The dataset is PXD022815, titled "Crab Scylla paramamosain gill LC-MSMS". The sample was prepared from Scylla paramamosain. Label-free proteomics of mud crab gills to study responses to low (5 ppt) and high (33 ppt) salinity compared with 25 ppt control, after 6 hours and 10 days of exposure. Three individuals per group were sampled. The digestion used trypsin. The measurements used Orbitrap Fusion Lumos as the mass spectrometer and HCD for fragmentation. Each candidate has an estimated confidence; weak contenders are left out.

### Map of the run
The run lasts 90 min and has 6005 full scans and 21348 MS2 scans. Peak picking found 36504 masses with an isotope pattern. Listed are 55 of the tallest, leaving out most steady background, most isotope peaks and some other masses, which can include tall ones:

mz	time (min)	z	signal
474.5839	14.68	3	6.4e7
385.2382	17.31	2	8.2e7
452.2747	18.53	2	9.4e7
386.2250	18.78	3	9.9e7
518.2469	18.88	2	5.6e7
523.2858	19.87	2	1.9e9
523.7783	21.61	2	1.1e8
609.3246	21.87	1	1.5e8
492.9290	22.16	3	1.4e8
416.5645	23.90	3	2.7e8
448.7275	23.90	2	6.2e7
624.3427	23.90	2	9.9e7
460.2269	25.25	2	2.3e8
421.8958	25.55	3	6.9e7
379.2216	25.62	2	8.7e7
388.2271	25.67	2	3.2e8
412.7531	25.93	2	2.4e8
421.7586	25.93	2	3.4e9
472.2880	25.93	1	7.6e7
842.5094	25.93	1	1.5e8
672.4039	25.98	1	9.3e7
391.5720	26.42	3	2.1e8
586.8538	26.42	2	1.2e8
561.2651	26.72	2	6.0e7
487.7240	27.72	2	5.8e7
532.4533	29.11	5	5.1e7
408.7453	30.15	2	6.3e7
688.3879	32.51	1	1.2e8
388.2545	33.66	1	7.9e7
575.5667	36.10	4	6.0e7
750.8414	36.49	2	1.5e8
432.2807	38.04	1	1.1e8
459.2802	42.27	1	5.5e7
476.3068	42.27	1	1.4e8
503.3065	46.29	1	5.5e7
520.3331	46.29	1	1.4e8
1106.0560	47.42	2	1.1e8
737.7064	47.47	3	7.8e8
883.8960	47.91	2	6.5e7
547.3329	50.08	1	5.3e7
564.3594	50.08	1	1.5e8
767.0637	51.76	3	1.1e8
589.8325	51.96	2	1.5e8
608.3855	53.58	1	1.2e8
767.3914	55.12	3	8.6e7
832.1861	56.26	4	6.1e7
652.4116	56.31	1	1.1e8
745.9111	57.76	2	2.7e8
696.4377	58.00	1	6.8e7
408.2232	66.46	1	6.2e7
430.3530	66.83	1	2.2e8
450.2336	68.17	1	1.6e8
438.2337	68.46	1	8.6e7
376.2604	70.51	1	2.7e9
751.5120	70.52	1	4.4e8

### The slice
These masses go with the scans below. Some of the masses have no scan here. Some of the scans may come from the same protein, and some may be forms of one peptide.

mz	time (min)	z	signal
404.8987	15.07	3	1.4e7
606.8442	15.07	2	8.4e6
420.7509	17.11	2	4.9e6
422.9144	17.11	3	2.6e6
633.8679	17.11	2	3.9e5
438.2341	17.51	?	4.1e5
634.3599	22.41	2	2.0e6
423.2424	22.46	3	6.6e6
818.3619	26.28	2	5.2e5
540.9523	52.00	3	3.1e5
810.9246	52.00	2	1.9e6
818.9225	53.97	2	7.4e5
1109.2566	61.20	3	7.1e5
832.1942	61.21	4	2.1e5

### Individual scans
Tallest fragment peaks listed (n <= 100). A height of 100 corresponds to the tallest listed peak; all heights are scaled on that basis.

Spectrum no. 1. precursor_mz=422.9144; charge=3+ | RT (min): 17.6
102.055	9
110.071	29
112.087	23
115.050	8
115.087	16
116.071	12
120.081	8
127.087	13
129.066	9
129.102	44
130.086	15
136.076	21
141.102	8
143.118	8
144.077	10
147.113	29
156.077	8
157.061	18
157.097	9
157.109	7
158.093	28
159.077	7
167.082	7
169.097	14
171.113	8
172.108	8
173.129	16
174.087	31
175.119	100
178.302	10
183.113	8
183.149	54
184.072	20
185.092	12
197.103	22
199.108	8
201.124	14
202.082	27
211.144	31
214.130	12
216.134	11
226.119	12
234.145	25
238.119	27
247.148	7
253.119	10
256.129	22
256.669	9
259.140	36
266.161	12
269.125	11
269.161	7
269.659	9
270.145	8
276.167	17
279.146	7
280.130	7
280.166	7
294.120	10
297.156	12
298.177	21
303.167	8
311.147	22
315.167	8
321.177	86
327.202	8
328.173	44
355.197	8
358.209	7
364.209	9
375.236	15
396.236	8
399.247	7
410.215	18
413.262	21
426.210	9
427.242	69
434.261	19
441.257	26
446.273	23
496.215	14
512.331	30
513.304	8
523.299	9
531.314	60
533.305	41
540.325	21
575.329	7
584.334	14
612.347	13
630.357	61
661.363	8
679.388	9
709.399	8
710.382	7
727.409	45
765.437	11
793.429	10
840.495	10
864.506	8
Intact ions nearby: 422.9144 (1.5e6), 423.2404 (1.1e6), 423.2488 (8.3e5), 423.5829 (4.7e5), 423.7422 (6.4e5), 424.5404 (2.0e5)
Potential peptides:
1. VNGRLPPSAVTR (confidence 0.98)
Annotation: 112.087 = imm. R-NH3; 157.109 = y1-H2O; 158.093 = y1-NH3; 175.119 = y1; 238.119 = int PSA-H2O; 256.129 = int PSA; 259.140 = y2-NH3; 276.167 = y2; 328.173 = int NGR; 355.197 = int PSAV; 358.209 = y3-NH3; 364.209 = y7++; 375.236 = y3; 399.247 = a4; 410.215 = b4-NH3; 427.242 = b4; 441.257 = int NGRL; 446.273 = y4; 512.331 = a5; 523.299 = b5-NH3; 533.305 = y5; 540.325 = b5; 575.329 = y11-H2O++; 584.334 = y11++; 612.347 = y6-H2O; 630.357 = y6; 709.399 = y7-H2O; 710.382 = y7-NH3; 727.409 = y7; 840.495 = y8

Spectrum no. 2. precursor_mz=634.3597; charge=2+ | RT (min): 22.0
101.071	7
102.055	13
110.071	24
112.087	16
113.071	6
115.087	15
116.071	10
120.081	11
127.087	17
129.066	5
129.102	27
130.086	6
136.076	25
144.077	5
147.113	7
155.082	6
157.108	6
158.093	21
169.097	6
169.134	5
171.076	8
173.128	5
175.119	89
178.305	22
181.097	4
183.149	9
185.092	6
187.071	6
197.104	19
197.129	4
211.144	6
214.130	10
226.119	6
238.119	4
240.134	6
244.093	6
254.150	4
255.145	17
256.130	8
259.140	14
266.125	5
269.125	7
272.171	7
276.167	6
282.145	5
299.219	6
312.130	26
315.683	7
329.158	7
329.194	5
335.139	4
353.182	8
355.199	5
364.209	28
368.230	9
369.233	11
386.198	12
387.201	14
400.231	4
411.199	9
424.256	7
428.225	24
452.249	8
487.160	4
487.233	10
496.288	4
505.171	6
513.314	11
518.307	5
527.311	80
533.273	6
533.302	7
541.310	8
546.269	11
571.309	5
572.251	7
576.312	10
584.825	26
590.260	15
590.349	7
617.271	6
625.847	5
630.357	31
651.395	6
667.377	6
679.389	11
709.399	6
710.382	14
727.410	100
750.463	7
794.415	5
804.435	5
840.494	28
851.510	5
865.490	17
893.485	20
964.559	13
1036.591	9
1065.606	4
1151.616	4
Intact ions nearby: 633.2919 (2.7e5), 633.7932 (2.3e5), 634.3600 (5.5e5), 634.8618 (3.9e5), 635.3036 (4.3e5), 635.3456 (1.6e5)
Relative to scan 1, this peptide measures about 0.98 Da heavier. Shared peaks include scan 1's y1, y2, y5, y6, y7, y7++ and y8. Moved by the same mass, divided by the ion's charge: that scan's b4 to 428.225, b5 to 541.310, y11++ to 584.825.
Potential peptides:
1. VN[Deamidated]GRLPPSAVTR (confidence 0.99)
Annotation: 112.087 = imm. R-NH3; 157.108 = y1-H2O; 158.093 = y1-NH3; 175.119 = y1; 183.149 = int LP-CO; 185.092 = int PS; 211.144 = int LP; 214.130 = int GR; 238.119 = int PSA-H2O; 256.130 = int PSA; 259.140 = y2-NH3; 276.167 = y2; 282.145 = int PPS; 315.683 = y6++; 329.158 = int N[Deamidated]GR; 353.182 = int PPSA; 355.199 = y7-H2O++; 364.209 = y7++; 400.231 = a4; 411.199 = b4-NH3; 428.225 = b4; 452.249 = int PPSAV; 513.314 = a5; 518.307 = y10-H2O++; 527.311 = y10++; 533.302 = y5; 541.310 = b5; 576.312 = y11-NH3++; 584.825 = y11++; 625.847 = precursor-NH3++; 630.357 = y6; 709.399 = y7-H2O; 710.382 = y7-NH3; 727.410 = y7; 804.435 = b8-H2O; 840.494 = y8; 865.490 = a9; 893.485 = b9; 1036.591 = y10-NH3; 1151.616 = y11-NH3

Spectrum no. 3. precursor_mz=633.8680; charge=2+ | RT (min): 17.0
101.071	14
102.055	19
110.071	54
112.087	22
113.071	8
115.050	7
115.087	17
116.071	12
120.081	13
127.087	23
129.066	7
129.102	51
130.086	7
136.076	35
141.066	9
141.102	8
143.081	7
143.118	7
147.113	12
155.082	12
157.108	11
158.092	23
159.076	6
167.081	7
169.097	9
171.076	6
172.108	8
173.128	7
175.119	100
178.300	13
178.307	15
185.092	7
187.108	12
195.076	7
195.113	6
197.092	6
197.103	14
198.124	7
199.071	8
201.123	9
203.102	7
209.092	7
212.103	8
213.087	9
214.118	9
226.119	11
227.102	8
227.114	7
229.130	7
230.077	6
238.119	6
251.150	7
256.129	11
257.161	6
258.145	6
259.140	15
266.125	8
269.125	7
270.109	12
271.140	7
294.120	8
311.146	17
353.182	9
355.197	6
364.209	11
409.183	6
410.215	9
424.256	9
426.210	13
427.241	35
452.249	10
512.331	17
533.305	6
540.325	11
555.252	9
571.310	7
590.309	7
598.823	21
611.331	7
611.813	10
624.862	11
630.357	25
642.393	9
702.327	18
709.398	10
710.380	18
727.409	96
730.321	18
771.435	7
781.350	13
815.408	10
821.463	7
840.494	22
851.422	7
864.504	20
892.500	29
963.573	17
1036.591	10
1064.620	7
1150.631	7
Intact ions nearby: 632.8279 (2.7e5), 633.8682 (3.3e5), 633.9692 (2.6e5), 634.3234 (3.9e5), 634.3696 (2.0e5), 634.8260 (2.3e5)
The same neutral mass as scan 1, at another charge. Shared peaks include scan 1's b4, b5, y1, y5, y6, y7, y7++ and y8.
Potential peptides:
1. VNGRLPPSAVTR (confidence 0.99)
Annotation: 112.087 = imm. R-NH3; 157.108 = y1-H2O; 158.092 = y1-NH3; 175.119 = y1; 197.092 = b2-NH3; 214.118 = b2; 238.119 = int PSA-H2O; 256.129 = int PSA; 258.145 = int SAV; 259.140 = y2-NH3; 271.140 = b3; 353.182 = int PPSA; 355.197 = int PSAV; 364.209 = y7++; 410.215 = b4-NH3; 427.241 = b4; 452.249 = int PPSAV; 512.331 = a5; 533.305 = y5; 540.325 = b5; 624.862 = precursor-H2O++; 630.357 = y6; 709.398 = y7-H2O; 710.380 = y7-NH3; 727.409 = y7; 821.463 = b8; 840.494 = y8; 864.504 = a9; 892.500 = b9; 1036.591 = y10-NH3; 1150.631 = y11-NH3

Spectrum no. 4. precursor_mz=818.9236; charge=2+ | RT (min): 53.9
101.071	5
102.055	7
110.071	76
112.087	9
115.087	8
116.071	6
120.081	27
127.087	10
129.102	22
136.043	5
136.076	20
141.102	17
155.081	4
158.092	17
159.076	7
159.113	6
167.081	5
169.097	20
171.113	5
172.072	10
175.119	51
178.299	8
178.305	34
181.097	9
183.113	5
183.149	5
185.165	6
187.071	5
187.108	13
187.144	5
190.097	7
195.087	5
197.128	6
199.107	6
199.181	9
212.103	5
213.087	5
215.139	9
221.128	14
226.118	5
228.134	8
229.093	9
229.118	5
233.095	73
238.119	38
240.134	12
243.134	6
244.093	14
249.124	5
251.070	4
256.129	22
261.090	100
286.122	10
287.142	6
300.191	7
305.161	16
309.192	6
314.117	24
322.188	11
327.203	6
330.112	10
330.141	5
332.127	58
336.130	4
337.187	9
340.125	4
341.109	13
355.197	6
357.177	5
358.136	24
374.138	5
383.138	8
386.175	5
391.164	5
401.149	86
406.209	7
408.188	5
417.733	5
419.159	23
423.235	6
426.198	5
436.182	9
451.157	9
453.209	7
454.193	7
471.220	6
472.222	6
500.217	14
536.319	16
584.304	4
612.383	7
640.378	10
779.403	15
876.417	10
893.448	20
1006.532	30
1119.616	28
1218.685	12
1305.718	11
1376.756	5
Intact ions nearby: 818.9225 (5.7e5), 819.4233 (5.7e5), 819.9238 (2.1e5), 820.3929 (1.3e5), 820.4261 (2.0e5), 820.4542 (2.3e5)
Potential peptides:
1. M[Oxidation]P[Oxidation]ASVIINGGELTFR (confidence 0.90)
Annotation: 102.055 = imm. E; 112.087 = imm. R-NH3; 120.081 = imm. F; 158.092 = y1-NH3; 159.076 = int AS; 159.113 = int SV-CO; 169.097 = int SV-H2O; 172.072 = int NG; 175.119 = y1; 187.071 = int GE; 187.108 = int SV; 187.144 = int LT-CO; 197.128 = int LT-H2O; 215.139 = int LT; 221.128 = int TF-CO; 228.134 = int IN; 229.093 = int NGG; 233.095 = a2; 243.134 = int EL; 244.093 = int GGE; 249.124 = int TF; 261.090 = b2; 300.191 = int SVI; 305.161 = y2-NH3; 314.117 = b3-H2O; 322.188 = y2; 332.127 = b3; 357.177 = int GGEL; 358.136 = int NGGE; 391.164 = a4; 401.149 = b4-H2O; 406.209 = y3-NH3; 419.159 = b4; 423.235 = y3; 500.217 = b5-H2O; 536.319 = y4; 779.403 = y7; 876.417 = y8-NH3; 893.448 = y8; 1006.532 = y9; 1119.616 = y10; 1218.685 = y11; 1305.718 = y12; 1376.756 = y13

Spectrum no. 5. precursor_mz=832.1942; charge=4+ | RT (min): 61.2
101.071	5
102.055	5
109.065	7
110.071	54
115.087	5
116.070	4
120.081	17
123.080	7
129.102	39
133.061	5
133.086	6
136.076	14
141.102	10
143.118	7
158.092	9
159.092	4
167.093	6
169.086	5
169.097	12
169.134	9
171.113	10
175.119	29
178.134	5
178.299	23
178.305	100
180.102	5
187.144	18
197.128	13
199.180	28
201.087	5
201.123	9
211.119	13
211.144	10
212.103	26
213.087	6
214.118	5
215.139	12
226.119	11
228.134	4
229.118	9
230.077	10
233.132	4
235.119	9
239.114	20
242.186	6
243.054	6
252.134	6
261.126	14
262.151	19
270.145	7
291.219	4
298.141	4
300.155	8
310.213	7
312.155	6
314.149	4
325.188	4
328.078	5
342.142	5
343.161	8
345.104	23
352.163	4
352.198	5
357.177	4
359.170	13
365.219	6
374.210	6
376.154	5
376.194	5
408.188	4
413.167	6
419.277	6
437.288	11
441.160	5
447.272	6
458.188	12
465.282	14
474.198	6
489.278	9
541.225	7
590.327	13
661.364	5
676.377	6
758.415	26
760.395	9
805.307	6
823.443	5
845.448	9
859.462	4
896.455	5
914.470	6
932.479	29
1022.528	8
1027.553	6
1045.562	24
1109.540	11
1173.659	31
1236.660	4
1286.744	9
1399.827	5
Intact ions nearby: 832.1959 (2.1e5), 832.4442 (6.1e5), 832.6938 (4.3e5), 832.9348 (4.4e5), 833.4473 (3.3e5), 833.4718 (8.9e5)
Potential peptides:
1. IITHPNFNGNTLDNDIM[Oxidation]LIKLSSPATLNSR (confidence 0.90)
Annotation: 110.071 = imm. H; 120.081 = imm. F; 158.092 = y1-NH3; 175.119 = y1; 199.180 = a2; 252.134 = int PAT-H2O; 262.151 = y2; 270.145 = int PAT; 310.213 = b3-H2O; 343.161 = int LDN; 345.104 = int DND; 352.198 = int ITH; 357.177 = int SPAT; 359.170 = y3-NH3; 374.210 = int IM[Oxidation]L; 376.154 = int DIM[Oxidation]; 376.194 = y3; 437.288 = a4; 447.272 = b4-H2O; 458.188 = int LDND; 465.282 = b4; 489.278 = y4; 590.327 = y5; 661.364 = y6; 676.377 = b6; 758.415 = y7; 823.443 = b7; 845.448 = y8; 914.470 = y9-H2O; 932.479 = y9; 1027.553 = y10-H2O; 1045.562 = y10; 1173.659 = y11; 1286.744 = y12; 1399.827 = y13

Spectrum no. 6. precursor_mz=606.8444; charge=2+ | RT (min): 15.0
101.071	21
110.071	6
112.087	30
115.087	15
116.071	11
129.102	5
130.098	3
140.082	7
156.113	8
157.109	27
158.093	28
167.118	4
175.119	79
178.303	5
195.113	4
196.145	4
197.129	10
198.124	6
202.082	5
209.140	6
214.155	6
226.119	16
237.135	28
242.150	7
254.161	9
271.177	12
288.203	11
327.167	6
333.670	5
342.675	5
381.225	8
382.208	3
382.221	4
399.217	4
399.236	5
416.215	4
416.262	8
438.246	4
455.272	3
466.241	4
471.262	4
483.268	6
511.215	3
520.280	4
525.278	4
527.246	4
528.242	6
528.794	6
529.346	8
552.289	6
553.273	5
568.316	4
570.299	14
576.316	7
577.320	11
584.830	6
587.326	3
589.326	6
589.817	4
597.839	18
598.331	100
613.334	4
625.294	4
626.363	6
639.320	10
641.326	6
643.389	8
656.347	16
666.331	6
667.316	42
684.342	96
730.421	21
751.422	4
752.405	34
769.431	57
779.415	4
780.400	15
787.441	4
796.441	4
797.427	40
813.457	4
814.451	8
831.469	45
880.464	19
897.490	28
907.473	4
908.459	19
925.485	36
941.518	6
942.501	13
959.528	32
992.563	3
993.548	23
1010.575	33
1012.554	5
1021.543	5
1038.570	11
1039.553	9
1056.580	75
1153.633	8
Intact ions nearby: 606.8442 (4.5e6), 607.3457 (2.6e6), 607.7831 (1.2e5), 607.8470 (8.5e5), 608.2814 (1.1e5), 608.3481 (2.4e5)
Potential peptides:
1. RPQTSNIQIR (confidence 0.99)
Annotation: 101.071 = imm. Q; 112.087 = imm. R-NH3; 157.109 = y1-H2O; 158.093 = y1-NH3; 175.119 = y1; 198.124 = int PQ-CO; 202.082 = int SN; 214.155 = int IQ-CO; 226.119 = int PQ; 237.135 = b2-NH3; 242.150 = int IQ; 254.161 = b2; 271.177 = y2-NH3; 288.203 = y2; 327.167 = int PQT; 333.670 = b6-H2O++; 342.675 = b6++; 382.221 = b3; 399.217 = b7++; 399.236 = y3-NH3; 416.215 = int TSNI; 416.262 = y3; 455.272 = a4; 466.241 = b4-NH3; 471.262 = y8-H2O++; 483.268 = b4; 520.280 = y9-NH3++; 528.242 = int PQTSN; 528.794 = y9++; 529.346 = y4; 552.289 = b5-H2O; 553.273 = b5-NH3; 570.299 = b5; 597.839 = precursor-H2O++; 598.331 = precursor-NH3++; 626.363 = y5-NH3; 641.326 = int PQTSNI; 643.389 = y5; 656.347 = a6; 666.331 = b6-H2O; 667.316 = b6-NH3; 684.342 = b6; 730.421 = y6; 769.431 = a7; 779.415 = b7-H2O; 780.400 = b7-NH3; 797.427 = b7; 813.457 = y7-H2O; 831.469 = y7; 897.490 = a8; 907.473 = b8-H2O; 908.459 = b8-NH3; 925.485 = b8; 941.518 = y8-H2O; 942.501 = y8-NH3; 959.528 = y8; 1010.575 = a9; 1021.543 = b9-NH3; 1038.570 = b9; 1039.553 = y9-NH3; 1056.580 = y9

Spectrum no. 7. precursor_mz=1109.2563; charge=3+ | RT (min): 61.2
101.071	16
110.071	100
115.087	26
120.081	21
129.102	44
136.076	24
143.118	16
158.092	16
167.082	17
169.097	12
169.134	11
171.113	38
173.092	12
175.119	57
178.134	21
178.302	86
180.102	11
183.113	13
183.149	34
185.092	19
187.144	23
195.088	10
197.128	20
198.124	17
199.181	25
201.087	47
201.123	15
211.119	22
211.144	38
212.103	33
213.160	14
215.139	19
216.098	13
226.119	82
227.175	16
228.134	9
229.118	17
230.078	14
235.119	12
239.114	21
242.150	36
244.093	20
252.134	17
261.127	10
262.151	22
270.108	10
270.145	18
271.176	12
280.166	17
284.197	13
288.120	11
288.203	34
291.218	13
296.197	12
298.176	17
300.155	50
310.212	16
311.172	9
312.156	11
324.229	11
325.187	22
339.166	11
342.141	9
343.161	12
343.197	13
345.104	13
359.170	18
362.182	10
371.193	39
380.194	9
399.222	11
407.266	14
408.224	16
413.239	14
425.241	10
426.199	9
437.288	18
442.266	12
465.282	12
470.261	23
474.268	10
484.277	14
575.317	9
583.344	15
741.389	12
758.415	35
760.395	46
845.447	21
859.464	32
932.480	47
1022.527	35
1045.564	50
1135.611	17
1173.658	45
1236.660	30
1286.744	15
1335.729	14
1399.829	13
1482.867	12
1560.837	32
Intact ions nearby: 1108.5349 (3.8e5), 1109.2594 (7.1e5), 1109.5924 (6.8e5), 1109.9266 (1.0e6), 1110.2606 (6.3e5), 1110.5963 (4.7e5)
Potential peptides:
1. AVAEVLVNEEPLLTATDPQVTLYVGQTGELR (confidence 0.99)
Annotation: 101.071 = imm. Q; 136.076 = imm. Y; 143.118 = a2; 158.092 = y1-NH3; 171.113 = b2; 175.119 = y1; 242.150 = b3; 270.108 = int ATD-H2O; 271.176 = y2-NH3; 288.120 = int ATD; 288.203 = y2; 300.155 = int VAE; 324.229 = int PLL; 325.187 = int PQV; 343.161 = int VNE; 343.197 = a4; 371.193 = b4; 399.222 = int VAEV; 413.239 = int AEVL; 442.266 = a5; 470.261 = b5; 474.268 = y4; 575.317 = y5; 583.344 = b6; 760.395 = y7; 859.464 = y8; 1022.527 = y9; 1135.611 = y10; 1236.660 = y11; 1335.729 = y12; 1560.837 = y14
Probably mixed in: IITHPNFNGNTLDNDIM[Oxidation]LIKLSSPATLNSR (3+, m/z 1109.24): 227.175 = b2; 262.151 = y2; 465.282 = b4; 758.415 = y7; 845.447 = y8; 932.480 = y9; 1045.564 = y10; 1173.658 = y11; 1286.744 = y12; 1399.829 = y13

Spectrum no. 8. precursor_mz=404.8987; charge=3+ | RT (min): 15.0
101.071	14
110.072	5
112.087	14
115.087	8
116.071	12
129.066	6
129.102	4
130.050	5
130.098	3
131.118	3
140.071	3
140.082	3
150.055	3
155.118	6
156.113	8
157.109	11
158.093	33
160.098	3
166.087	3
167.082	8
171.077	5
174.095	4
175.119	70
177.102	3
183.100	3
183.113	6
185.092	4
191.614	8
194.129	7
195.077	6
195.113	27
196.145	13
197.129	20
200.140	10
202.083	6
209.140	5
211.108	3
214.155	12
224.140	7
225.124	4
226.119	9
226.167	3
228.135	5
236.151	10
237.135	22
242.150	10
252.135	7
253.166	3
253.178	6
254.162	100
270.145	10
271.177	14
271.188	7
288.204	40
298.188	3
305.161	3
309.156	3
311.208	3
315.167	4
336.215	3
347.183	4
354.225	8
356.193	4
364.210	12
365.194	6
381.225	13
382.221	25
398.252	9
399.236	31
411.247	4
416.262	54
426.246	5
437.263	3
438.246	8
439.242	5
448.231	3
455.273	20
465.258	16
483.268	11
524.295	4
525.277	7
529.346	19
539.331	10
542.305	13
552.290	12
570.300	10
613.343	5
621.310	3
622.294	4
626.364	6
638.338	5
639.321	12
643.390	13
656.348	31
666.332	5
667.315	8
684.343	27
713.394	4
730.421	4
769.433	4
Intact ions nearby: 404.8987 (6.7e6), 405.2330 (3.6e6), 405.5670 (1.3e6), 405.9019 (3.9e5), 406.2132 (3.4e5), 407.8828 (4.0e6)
Same neutral mass as scan 6, in a different charge state and at about the same time. Recurring here: scan 6's b5, b6, y1, y2, y3, y4, y5 and y6.
Potential peptides:
1. RPQTSNIQIR (confidence 0.99)
Annotation: 101.071 = imm. Q; 112.087 = imm. R-NH3; 157.109 = y1-H2O; 158.093 = y1-NH3; 175.119 = y1; 183.100 = b3-NH3++; 191.614 = b3++; 200.140 = int NI-CO; 202.083 = int SN; 214.155 = int IQ-CO; 226.119 = int PQ; 226.167 = a2; 228.135 = int NI; 236.151 = b2-H2O; 237.135 = b2-NH3; 242.150 = int IQ; 254.162 = b2; 271.177 = y2-NH3; 288.204 = y2; 315.167 = int SNI; 354.225 = a3; 356.193 = int NIQ; 364.210 = b3-H2O; 365.194 = b3-NH3; 382.221 = b3; 398.252 = y3-H2O; 399.236 = y3-NH3; 416.262 = y3; 455.273 = a4; 465.258 = b4-H2O; 483.268 = b4; 529.346 = y4; 542.305 = a5; 552.290 = b5-H2O; 570.300 = b5; 626.364 = y5-NH3; 643.390 = y5; 656.348 = a6; 666.332 = b6-H2O; 667.315 = b6-NH3; 684.343 = b6; 713.394 = y6-NH3; 730.421 = y6

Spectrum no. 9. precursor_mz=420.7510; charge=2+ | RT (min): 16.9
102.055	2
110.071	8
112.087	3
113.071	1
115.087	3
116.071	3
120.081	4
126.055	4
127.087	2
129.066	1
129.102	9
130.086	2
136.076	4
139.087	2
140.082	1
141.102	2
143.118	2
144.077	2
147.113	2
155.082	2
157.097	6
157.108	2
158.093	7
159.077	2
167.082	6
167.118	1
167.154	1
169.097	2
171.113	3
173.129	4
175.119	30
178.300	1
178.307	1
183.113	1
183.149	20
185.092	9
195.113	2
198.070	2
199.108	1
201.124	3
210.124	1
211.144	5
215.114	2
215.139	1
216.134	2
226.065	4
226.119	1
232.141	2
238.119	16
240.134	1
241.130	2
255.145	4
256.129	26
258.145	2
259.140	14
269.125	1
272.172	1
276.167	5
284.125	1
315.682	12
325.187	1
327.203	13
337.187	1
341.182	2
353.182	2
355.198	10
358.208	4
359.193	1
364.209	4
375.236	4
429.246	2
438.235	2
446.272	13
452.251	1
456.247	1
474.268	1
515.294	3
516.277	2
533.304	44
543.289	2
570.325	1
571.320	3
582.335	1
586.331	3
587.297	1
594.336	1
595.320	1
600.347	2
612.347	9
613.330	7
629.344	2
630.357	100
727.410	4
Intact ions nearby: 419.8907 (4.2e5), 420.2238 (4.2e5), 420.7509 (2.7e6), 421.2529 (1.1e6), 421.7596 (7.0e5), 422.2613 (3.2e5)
Relative to scan 1, this peptide measures about 426.23 Da lighter. Recurring here: that scan's y1, y2, y3, y4, y5, y6, y7 and y7++.
Potential peptides:
1. LPPSAVTR (confidence 0.99)
Annotation: 112.087 = imm. R-NH3; 143.118 = int AV-CO; 157.097 = int PS-CO; 157.108 = y1-H2O; 158.093 = y1-NH3; 159.077 = int SA; 167.082 = int PS-H2O; 167.118 = int PP-CO; 171.113 = int AV; 173.129 = int VT-CO; 175.119 = y1; 183.113 = int VT-H2O; 183.149 = a2; 185.092 = int PS; 195.113 = int PP; 201.124 = int VT; 211.144 = b2; 238.119 = int PSA-H2O; 240.134 = int SAV-H2O; 256.129 = int PSA; 258.145 = int SAV; 259.140 = y2-NH3; 276.167 = y2; 315.682 = y6++; 353.182 = int PPSA; 355.198 = int PSAV; 358.208 = y3-NH3; 359.193 = int SAVT; 364.209 = y7++; 375.236 = y3; 429.246 = y4-NH3; 446.272 = y4; 452.251 = int PPSAV; 456.247 = int PSAVT; 515.294 = y5-H2O; 516.277 = y5-NH3; 533.304 = y5; 612.347 = y6-H2O; 613.330 = y6-NH3; 630.357 = y6; 727.410 = y7

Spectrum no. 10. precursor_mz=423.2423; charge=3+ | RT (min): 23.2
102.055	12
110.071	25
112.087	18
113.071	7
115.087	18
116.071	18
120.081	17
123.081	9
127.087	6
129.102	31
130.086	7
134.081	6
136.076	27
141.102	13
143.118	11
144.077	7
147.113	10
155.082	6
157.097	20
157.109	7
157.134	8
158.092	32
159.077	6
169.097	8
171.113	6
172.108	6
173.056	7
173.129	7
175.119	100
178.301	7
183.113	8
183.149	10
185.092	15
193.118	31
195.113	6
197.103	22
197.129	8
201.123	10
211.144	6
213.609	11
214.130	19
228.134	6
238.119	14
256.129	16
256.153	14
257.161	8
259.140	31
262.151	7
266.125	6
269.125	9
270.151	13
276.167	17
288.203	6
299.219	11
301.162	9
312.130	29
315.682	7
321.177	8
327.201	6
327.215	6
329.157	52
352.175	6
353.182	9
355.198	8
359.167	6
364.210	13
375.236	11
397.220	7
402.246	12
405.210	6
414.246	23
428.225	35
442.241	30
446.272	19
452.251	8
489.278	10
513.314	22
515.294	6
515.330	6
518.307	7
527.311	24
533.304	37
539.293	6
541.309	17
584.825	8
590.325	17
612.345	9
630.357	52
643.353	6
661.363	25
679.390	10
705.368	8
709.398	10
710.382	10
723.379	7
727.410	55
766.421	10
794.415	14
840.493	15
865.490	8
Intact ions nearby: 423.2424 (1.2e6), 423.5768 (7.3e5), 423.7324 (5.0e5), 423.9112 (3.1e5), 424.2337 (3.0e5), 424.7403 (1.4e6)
Same neutral mass as scan 2, in a different charge state. The peaks in common include that scan's y5, y6, y6++, y7, y7++, y8, y10++ and y11++.
Potential peptides:
1. VN[Deamidated]GRLPPSAVTR (confidence 0.99)
Annotation: 112.087 = imm. R-NH3; 157.109 = y1-H2O; 158.092 = y1-NH3; 175.119 = y1; 238.119 = int PSA-H2O; 256.129 = int PSA; 259.140 = y2-NH3; 262.151 = b5-H2O++; 276.167 = y2; 315.682 = y6++; 327.215 = int GRL; 329.157 = int N[Deamidated]GR; 353.182 = int PPSA; 355.198 = int PSAV; 364.210 = y7++; 375.236 = y3; 428.225 = b4; 442.241 = int N[Deamidated]GRL; 446.272 = y4; 452.251 = int PPSAV; 513.314 = a5; 515.294 = y5-H2O; 518.307 = y10-H2O++; 527.311 = y10++; 533.304 = y5; 541.309 = b5; 584.825 = y11++; 612.345 = y6-H2O; 630.357 = y6; 709.398 = y7-H2O; 710.382 = y7-NH3; 727.410 = y7; 840.493 = y8

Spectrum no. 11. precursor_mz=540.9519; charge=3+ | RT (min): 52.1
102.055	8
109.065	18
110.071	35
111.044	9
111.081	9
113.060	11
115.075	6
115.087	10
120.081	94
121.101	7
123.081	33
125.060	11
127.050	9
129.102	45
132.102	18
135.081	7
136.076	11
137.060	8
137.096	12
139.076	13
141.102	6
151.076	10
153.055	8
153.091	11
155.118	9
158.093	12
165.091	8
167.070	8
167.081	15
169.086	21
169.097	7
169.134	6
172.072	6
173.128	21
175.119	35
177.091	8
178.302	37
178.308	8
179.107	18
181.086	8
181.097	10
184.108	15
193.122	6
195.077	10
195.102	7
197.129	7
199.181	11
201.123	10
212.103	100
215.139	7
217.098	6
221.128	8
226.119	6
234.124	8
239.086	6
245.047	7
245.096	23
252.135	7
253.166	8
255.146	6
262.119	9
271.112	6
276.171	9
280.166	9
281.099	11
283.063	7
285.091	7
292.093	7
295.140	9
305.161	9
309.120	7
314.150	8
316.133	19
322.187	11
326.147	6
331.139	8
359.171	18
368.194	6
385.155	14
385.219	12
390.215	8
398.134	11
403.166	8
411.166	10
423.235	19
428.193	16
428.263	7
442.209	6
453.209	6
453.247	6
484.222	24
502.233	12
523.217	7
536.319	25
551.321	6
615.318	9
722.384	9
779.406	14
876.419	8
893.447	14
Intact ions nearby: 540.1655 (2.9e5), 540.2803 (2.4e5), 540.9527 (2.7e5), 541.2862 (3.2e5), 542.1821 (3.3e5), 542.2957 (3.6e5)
Compared with scan 4, the neutral mass is about 16.00 Da lighter. Recurring here: scan 4's y1, y2, y3, y4, y7 and y8. Shifted by that mass: that scan's b2 to 245.096, b3 to 316.133, b4 to 403.166.
Potential peptides:
1. M[Oxidation]PASVIINGGELTFR (confidence 0.99)
Annotation: 102.055 = imm. E; 120.081 = imm. F; 158.093 = y1-NH3; 175.119 = y1; 181.097 = b2-CH4SO; 217.098 = a2; 245.096 = b2; 252.135 = b3-CH4SO; 305.161 = y2-NH3; 316.133 = b3; 322.187 = y2; 385.155 = b4-H2O; 403.166 = b4; 423.235 = y3; 484.222 = b5-H2O; 502.233 = b5; 536.319 = y4; 551.321 = b6-CH4SO; 615.318 = b6; 722.384 = y6; 779.406 = y7; 876.419 = y8-NH3; 893.447 = y8

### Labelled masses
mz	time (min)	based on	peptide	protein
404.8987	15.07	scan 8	RPQTSNIQIR	Basement membrane-specific heparan sulfate proteoglycan core protein (A0AAW0UMJ9)
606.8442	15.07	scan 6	RPQTSNIQIR	Basement membrane-specific heparan sulfate proteoglycan core protein (A0AAW0UMJ9)
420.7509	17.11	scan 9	LPPSAVTR	Basement membrane-specific heparan sulfate proteoglycan core protein (A0AAW0UMJ9)
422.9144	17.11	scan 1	VNGRLPPSAVTR	Basement membrane-specific heparan sulfate proteoglycan core protein (A0AAW0UMJ9)
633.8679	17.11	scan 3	VNGRLPPSAVTR	Basement membrane-specific heparan sulfate proteoglycan core protein (A0AAW0UMJ9)
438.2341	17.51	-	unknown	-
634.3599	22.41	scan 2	VN[Deamidated]GRLPPSAVTR	Basement membrane-specific heparan sulfate proteoglycan core protein (A0AAW0UMJ9)
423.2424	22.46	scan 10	VN[Deamidated]GRLPPSAVTR	Basement membrane-specific heparan sulfate proteoglycan core protein (A0AAW0UMJ9)
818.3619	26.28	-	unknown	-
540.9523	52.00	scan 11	M[Oxidation]PASVIINGGELTFR	Basement membrane-specific heparan sulfate proteoglycan core protein (A0AAW0UMJ9)
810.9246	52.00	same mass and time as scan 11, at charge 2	M[Oxidation]PASVIINGGELTFR	Basement membrane-specific heparan sulfate proteoglycan core protein (A0AAW0UMJ9)
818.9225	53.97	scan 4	M[Oxidation]P[Oxidation]ASVIINGGELTFR	Basement membrane-specific heparan sulfate proteoglycan core protein (A0AAW0UMJ9)
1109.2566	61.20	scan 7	AVAEVLVNEEPLLTATDPQVTLYVGQTGELR	Basement membrane-specific heparan sulfate proteoglycan core protein (A0AAW0UMJ9)
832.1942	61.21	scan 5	IITHPNFNGNTLDNDIM[Oxidation]LIKLSSPATLNSR	Trypsin (P00761) of Sus scrofa, a contaminant

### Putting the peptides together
- Scans 1, 2, 3, 4, 6, 7, 8, 9, 10 and 11: 5 peptides of Basement membrane-specific heparan sulfate proteoglycan core protein (O3P69_003490, A0AAW0UMJ9). These scans cover residues 1720-1734, 1757-1787, 1803-1814 and 1853-1862 of its 2735 residues.